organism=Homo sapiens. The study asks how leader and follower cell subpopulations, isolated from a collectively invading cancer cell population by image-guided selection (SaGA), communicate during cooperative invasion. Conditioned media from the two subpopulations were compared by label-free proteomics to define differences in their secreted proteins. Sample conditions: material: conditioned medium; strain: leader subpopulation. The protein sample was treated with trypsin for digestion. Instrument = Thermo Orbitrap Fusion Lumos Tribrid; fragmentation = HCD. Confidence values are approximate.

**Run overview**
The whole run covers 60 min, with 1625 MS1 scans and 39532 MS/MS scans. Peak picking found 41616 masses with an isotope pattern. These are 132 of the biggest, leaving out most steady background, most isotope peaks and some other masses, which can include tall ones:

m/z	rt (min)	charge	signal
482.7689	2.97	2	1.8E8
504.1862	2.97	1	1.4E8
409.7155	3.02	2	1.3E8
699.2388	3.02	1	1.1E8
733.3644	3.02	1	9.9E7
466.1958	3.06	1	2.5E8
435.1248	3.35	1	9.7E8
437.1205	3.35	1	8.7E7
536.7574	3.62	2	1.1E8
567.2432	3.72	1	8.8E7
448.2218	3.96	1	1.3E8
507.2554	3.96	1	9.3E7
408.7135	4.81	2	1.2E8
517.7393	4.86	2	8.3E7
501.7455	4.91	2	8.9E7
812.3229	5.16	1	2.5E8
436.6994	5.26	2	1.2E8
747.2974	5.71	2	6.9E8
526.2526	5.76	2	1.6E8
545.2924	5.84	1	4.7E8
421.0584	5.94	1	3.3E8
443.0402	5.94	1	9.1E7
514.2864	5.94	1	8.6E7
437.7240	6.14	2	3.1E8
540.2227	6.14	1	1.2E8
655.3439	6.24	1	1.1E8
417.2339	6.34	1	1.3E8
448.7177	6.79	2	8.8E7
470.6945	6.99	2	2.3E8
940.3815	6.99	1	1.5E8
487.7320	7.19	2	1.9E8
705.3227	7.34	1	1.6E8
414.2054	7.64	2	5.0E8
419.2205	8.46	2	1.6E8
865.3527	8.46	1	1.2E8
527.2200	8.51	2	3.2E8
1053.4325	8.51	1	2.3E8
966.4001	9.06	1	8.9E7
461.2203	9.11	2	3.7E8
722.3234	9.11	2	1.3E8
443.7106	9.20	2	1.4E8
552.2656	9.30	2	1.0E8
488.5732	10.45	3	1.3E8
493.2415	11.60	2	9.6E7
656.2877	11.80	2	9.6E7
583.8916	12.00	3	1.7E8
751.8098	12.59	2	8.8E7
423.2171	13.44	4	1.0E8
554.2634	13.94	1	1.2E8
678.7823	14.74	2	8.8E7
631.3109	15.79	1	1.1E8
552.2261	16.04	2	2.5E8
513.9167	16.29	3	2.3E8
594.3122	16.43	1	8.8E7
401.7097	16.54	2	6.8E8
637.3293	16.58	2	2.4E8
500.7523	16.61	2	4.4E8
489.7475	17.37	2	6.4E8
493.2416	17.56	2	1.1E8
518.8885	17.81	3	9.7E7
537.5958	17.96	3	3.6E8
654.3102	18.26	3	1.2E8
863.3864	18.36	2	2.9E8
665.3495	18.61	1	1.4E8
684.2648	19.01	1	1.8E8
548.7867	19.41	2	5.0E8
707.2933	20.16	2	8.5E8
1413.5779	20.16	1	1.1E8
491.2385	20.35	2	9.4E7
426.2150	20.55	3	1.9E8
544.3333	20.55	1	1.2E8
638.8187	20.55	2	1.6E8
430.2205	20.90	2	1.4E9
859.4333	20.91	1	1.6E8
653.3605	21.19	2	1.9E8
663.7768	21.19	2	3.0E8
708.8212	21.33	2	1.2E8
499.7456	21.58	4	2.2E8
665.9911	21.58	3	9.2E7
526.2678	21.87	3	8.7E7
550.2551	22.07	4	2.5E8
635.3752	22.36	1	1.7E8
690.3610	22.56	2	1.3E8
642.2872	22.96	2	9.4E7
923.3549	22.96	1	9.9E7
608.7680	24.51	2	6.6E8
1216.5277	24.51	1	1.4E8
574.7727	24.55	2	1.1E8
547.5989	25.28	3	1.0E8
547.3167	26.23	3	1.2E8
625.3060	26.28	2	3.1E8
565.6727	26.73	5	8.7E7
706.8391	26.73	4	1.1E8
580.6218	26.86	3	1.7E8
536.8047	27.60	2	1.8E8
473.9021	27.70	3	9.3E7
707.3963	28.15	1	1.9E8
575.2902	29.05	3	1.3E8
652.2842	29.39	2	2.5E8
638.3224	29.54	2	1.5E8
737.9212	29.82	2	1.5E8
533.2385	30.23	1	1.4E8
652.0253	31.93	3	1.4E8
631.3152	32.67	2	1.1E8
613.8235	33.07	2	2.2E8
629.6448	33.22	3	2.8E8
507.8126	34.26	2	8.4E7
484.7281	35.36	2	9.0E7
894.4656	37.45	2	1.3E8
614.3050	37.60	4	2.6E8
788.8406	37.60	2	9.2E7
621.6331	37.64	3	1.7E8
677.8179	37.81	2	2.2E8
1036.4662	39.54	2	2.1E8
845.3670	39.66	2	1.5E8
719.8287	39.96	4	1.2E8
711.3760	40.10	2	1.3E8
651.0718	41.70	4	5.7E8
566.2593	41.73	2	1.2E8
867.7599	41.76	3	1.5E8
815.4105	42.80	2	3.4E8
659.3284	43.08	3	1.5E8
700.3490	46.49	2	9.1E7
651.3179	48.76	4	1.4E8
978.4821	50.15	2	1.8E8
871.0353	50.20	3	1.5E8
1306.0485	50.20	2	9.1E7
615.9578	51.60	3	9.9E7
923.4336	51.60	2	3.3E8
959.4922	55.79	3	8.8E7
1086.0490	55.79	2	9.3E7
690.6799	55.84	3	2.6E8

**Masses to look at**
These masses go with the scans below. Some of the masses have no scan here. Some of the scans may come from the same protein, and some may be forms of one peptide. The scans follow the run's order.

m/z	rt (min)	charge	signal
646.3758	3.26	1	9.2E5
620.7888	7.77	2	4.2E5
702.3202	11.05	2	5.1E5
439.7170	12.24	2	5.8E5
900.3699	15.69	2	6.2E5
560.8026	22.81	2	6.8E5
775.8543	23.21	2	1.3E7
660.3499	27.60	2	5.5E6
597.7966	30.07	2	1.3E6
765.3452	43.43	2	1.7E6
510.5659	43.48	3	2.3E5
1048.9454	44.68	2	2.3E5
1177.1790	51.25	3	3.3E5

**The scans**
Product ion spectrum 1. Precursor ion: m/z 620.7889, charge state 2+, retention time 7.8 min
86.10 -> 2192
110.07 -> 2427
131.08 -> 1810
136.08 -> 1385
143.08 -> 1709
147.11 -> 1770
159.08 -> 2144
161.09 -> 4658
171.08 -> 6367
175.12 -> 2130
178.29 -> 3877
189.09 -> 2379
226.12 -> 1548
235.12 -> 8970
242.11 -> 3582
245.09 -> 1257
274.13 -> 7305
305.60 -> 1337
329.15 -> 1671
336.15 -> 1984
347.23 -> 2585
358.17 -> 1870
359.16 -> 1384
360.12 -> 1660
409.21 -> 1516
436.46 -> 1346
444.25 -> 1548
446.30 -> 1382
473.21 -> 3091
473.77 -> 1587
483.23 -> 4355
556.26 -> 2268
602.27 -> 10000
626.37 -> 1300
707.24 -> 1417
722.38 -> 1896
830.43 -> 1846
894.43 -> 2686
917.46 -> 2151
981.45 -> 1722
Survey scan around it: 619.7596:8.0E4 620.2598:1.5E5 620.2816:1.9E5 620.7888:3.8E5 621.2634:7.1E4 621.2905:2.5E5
Peak labels:
y1 +K: 147.11
y3 +SL: 347.23
y4 +V: 446.30
y6 +EM(ox): 722.38
y8 +GD: 894.43
y9 +S: 981.45
b2 +TS: 189.09
y8-CH4SO: 830.43
y9-CH4SO: 917.46
b2-H2O: 171.08
b3-H2O: 242.11
b4-H2O: 329.15
a2: 161.09
imm. L/I: 86.10
Shortlist:
#1 TSASGDEM(ox)VSLK	0.99

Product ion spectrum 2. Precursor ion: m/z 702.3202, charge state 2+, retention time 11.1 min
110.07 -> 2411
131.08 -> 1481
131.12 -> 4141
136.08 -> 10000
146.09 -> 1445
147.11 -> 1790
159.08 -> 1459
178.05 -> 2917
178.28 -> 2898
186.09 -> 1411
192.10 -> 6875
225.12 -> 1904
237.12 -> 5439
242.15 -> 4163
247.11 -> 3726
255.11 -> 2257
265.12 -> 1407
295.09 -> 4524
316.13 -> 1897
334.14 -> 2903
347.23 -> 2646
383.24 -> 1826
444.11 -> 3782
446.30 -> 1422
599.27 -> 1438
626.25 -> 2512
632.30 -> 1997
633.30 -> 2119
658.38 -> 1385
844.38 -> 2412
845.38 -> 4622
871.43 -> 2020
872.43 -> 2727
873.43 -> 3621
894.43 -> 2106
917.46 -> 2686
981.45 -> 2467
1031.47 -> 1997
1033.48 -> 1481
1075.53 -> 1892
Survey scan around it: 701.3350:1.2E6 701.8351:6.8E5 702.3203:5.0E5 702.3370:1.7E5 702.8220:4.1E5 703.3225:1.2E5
Compared with scan 1, this peptide measures about 163.06 Da heavier. The peaks in common include that scan's y1, y3, y4, y8 and y9.
Peak labels:
y1 +K: 147.11
y3 +SL: 347.23
y4 +V: 446.30
y8: 894.43
y9 +S: 981.45
b2 +YT: 265.12
y6-CH4SO: 658.38
y9-CH4SO: 917.46
y11-CH4SO: 1075.53
b2-H2O: 247.11
b3-H2O: 334.14
a2: 237.12
imm. Y: 136.08
Shortlist:
#1 YTSASGDEM(ox)VSLK	0.99

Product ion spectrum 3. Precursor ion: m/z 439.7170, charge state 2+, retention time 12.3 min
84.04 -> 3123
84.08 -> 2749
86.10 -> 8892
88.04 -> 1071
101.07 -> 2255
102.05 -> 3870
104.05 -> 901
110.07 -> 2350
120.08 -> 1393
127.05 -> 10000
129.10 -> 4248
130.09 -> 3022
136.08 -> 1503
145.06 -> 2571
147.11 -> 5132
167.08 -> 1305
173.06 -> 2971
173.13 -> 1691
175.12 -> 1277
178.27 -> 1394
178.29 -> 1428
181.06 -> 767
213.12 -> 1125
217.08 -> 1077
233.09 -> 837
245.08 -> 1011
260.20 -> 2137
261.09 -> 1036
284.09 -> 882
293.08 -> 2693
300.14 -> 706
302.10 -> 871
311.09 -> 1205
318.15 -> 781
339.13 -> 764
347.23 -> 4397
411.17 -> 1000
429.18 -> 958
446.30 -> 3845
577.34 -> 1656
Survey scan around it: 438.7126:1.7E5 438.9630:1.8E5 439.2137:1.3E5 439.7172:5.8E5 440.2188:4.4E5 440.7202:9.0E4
Against scan 1, this peptide measures about 362.14 Da lighter. The peaks in common include scan 1's y1, y3 and y4.
Peak labels:
y1 +K: 147.11
y2 +L: 260.20
y3 +S: 347.23
y4 +V: 446.30
y5 +M: 577.34
b2 +GD: 173.06
b3 +E: 302.10
y1-H2O: 129.10
y1-NH3: 130.09
b3-H2O: 284.09
a2: 145.06
int. DE-CO: 217.08
int. EM-CO: 233.09
int. DE: 245.08
int. EM: 261.09
int. MVS-H2O: 300.14
int. MVS: 318.15
imm. E-H2O: 84.04
imm. K-NH3: 84.08
imm. L/I: 86.10
imm. D: 88.04
imm. E: 102.05
imm. M: 104.05
Shortlist:
#1 GDEMVSLK	0.99

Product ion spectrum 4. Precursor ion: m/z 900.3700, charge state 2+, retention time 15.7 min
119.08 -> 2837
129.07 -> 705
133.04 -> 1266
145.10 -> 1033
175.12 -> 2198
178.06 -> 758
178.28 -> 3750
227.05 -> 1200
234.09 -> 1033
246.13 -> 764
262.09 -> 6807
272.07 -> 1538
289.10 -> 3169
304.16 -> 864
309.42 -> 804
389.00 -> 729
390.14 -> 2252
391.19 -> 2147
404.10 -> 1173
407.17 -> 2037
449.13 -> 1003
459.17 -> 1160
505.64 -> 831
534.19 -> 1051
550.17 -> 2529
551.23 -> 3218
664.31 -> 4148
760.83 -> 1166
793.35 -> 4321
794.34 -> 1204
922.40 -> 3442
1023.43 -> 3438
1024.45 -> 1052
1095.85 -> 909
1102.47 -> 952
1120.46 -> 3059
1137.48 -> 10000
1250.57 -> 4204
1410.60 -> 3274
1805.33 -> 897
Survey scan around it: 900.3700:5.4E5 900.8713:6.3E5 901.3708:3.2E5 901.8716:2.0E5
Peak labels:
y1 +R: 175.12
y2 +E: 304.16
y3 +S: 391.19
y4 +C(cam): 551.23
y5 +L: 664.31
y6 +E: 793.35
y7 +E: 922.40
y8 +T: 1023.43
y9 +N: 1137.48
y10 +I: 1250.57
y11 +C(cam): 1410.60
b2 +TC(cam): 262.09
b3 +Q: 390.14
b4 +C(cam): 550.17
y4-NH3: 534.19
y9-NH3: 1120.46
y12-H2O 2+: 760.83
a2: 234.09
int. C(cam)Q: 289.10
imm. C(cam): 133.04
Shortlist:
#1 TC(cam)QC(cam)INTEELC(cam)SER	0.99

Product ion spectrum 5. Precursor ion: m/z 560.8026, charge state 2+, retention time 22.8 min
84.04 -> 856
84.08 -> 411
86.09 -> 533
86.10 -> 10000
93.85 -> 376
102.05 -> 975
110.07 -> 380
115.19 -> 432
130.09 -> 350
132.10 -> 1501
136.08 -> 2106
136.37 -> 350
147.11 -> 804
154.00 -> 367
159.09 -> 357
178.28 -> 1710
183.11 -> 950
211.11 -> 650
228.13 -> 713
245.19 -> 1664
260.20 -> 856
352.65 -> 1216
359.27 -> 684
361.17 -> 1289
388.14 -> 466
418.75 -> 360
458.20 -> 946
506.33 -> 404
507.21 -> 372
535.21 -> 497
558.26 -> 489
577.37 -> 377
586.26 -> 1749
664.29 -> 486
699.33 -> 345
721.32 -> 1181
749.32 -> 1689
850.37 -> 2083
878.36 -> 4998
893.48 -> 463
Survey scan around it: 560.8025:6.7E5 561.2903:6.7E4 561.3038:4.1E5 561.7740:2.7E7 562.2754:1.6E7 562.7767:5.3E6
Peak labels:
y1 +K: 147.11
y2 +L: 260.20
y3 +V: 359.27
y4 +F: 506.33
y5 +A: 577.37
y8 +SND: 893.48
b2 +LN: 228.13
y1-NH3: 130.09
b2-NH3: 211.11
imm. K-NH3: 84.08
imm. L/I: 86.10
Shortlist:
#1 LNSNDAFVLK	0.95

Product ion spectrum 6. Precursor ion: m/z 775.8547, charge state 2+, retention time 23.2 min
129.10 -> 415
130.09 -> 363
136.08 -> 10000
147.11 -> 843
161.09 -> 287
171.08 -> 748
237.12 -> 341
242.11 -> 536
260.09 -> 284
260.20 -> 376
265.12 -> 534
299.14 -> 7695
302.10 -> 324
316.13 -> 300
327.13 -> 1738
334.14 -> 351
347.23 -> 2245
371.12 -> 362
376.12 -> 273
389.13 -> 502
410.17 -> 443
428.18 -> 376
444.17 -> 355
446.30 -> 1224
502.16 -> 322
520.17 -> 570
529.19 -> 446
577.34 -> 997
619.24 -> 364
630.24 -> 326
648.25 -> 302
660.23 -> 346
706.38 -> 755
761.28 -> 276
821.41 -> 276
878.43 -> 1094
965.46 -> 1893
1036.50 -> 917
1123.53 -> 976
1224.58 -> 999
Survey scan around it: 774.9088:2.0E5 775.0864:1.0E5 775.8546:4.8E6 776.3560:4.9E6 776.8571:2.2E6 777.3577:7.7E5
Against scan 3, this peptide measures about 672.28 Da heavier. Recurring here: that scan's y1, y2, y3, y4 and y5.
Peak labels:
y1 +K: 147.11
y2 +L: 260.20
y3 +S: 347.23
y4 +V: 446.30
y5 +M: 577.34
y6 +E: 706.38
y7 +D: 821.41
y8 +G: 878.43
y9 +S: 965.46
y10 +A: 1036.50
y11 +S: 1123.53
y12 +T: 1224.58
b2 +YY: 327.13
b3 +T: 428.18
y1-H2O: 129.10
y1-NH3: 130.09
b3-H2O: 410.17
a2: 299.14
int. YT-CO: 237.12
int. SGD: 260.09
int. YT: 265.12
int. GDE: 302.10
int. DEM: 376.12
int. SGDE: 389.13
imm. Y: 136.08
Shortlist:
#1 YYTSASGDEMVSLK	0.99

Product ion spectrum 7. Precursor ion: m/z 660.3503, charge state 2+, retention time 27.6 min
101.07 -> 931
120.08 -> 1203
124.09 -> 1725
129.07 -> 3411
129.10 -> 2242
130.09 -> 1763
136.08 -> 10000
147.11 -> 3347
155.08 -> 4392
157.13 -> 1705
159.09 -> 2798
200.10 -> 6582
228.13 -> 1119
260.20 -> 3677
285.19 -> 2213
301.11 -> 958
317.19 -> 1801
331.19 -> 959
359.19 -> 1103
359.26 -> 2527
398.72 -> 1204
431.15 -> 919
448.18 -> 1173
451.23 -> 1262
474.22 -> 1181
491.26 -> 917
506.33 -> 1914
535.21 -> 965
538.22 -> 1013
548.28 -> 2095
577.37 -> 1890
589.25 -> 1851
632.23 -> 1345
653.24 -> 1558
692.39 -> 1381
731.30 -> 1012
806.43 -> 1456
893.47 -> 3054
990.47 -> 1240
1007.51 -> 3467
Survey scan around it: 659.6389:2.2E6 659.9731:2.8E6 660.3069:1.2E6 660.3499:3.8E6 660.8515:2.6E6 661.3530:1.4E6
Relative to scan 5, this peptide measures about 199.10 Da heavier. Recurring here: that scan's y1, y2, y3, y4, y5 and y8.
Peak labels:
y1 +K: 147.11
y2 +L: 260.20
y3 +V: 359.26
y4 +F: 506.33
y5 +A: 577.37
y6 +D: 692.39
y7 +N: 806.43
y8 +S: 893.47
y9 +N: 1007.51
b2 +AG: 129.07
b3 +A: 200.10
y1-H2O: 129.10
y1-NH3: 130.09
y9-NH3: 990.47
a2: 101.07
int. LN: 228.13
int. NDA: 301.11
int. NSND: 431.15
int. NDAF: 448.18
imm. F: 120.08
Shortlist:
#1 AGALNSNDAFVLK	0.99

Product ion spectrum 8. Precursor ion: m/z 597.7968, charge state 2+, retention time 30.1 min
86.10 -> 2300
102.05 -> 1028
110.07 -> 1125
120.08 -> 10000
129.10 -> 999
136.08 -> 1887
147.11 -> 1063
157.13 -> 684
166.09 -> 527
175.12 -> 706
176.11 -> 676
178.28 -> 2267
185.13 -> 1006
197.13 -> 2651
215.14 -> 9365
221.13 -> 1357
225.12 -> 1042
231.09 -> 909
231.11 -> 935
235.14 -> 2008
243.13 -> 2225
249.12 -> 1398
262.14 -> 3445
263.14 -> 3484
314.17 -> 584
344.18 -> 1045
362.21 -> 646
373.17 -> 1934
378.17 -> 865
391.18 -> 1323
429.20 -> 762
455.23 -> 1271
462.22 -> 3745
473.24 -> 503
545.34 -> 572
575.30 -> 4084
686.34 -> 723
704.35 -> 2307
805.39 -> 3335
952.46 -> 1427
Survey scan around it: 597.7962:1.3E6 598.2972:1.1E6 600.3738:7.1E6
Peak labels:
y1 +K: 147.11
y2 +D: 262.14
y3 +E: 391.18
y4 +A: 462.22
y5 +L: 575.30
y6 +E: 704.35
y7 +T: 805.39
y8 +F: 952.46
b2 +EL: 243.13
y1-H2O: 129.10
y3-H2O: 373.17
y6-H2O: 686.34
b2-H2O: 225.12
b4-H2O: 473.24
a1: 102.05
a2: 215.14
a3: 362.21
int. LA-CO: 157.13
int. LA: 185.13
int. FT-CO: 221.13
int. FT-H2O: 231.11
int. FT: 249.12
int. ELA: 314.17
int. FTE: 378.17
int. LAED: 429.20
imm. L/I: 86.10
imm. F: 120.08
Shortlist:
#1 ELFTELAEDK	0.99

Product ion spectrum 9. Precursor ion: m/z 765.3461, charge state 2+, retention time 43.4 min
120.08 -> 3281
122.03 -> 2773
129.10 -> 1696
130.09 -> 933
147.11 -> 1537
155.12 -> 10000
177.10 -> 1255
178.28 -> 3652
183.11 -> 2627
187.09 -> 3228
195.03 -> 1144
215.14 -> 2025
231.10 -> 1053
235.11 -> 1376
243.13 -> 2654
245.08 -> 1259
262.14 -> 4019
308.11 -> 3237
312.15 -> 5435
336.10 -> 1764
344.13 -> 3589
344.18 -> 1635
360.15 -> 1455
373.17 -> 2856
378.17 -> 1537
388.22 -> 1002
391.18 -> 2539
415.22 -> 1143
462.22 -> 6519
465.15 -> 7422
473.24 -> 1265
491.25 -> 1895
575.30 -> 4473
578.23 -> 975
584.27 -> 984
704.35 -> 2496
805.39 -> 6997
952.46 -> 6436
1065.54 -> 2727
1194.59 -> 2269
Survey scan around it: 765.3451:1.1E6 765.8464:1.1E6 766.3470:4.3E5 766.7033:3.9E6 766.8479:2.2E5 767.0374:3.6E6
Relative to scan 8, the neutral mass is about 335.10 Da heavier. Recurring here: scan 8's y1, y2, y3, y4, y5, y6, y7 and y8. Moved by the same mass: that scan's b2 to 578.23 (b4 here).
Peak labels:
y1 +K: 147.11
y2 +D: 262.14
y3 +E: 391.18
y4 +A: 462.22
y5 +L: 575.30
y6 +E: 704.35
y7 +T: 805.39
y8 +F: 952.46
y9 +L: 1065.54
y10 +E: 1194.59
b2 +C(cys)L: 336.10
b3 +E: 465.15
b4 +L: 578.23
y1-H2O: 129.10
y1-NH3: 130.09
y3-H2O: 373.17
a1: 195.03
a2: 308.11
int. LE-CO: 215.14
int. TE: 231.10
int. LE: 243.13
int. ED: 245.08
int. TEL: 344.18
int. FTE-H2O: 360.15
int. FTE: 378.17
int. TELA: 415.22
int. ELFT: 491.25
imm. F: 120.08
Shortlist:
#1 C(cys)LELFTELAEDK	0.85

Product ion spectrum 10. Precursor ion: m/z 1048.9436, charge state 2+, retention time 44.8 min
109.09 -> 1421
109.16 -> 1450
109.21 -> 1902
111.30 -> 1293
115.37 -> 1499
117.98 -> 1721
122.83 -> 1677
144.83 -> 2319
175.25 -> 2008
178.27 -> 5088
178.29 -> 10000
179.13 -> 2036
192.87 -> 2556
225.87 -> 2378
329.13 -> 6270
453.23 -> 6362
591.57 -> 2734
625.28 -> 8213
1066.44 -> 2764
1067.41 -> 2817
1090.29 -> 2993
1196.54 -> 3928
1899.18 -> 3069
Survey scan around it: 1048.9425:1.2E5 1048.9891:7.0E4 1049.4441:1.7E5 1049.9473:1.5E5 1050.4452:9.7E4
Peak labels:
y3 +MFR: 453.23
y5 +GD: 625.28
y8 +YYD: 1066.44
b3 +PAC(cam): 329.13
Shortlist:
#1 PAC(cam)VFNNVEYYDGDMFR	0.90

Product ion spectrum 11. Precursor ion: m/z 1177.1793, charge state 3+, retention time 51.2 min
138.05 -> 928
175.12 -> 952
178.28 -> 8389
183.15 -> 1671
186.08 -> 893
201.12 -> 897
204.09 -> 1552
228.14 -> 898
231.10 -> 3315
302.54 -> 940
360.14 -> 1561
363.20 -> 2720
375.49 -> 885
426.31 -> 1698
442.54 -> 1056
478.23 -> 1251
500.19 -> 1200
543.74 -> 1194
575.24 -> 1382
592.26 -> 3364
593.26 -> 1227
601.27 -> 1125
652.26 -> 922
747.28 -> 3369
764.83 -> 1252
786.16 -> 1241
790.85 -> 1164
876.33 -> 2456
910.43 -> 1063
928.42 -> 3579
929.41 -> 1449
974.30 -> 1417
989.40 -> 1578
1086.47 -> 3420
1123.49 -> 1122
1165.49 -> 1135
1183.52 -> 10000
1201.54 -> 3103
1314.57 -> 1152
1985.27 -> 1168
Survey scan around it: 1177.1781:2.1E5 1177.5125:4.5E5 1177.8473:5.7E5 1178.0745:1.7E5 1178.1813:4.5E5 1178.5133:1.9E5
Peak labels: nothing assigned
Shortlist: no confident match

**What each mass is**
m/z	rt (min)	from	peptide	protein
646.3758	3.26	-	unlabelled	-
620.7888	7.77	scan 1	TSASGDEM(ox)VSLK	HSP90AA1
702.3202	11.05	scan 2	YTSASGDEM(ox)VSLK	HSP90AA1
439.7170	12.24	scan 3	GDEMVSLK	HSP90AA1
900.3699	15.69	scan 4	TC(cam)QC(cam)INTEELC(cam)SER	CRIM1
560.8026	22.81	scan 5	LNSNDAFVLK	GSN
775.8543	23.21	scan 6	YYTSASGDEMVSLK	HSP90AA1
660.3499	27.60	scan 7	AGALNSNDAFVLK	GSN
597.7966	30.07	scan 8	ELFTELAEDK	HSP90AA1
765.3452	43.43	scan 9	C(cys)LELFTELAEDK	HSP90AA1
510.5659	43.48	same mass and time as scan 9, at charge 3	C(cys)LELFTELAEDK	HSP90AA1
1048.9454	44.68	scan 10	PAC(cam)VFNNVEYYDGDMFR	CRIM1
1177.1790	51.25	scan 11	unlabelled	-

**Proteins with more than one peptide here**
- Scans 1, 2, 3, 6, 8 and 9: 6 peptides of Heat shock protein HSP 90-alpha (HSP90AA1, P07900). These scans cover residues 420-431 and 465-478 of its 732 residues.
- Scans 4 and 10: 2 peptides of Cysteine-rich motor neuron 1 protein (CRIM1, Q9NZV1). These scans cover residues 334-350 and 495-508 of its 1036 residues.
- Scans 5 and 7: 2 peptides of Gelsolin (GSN, P06396). These scans cover residues 585-597 of its 782 residues.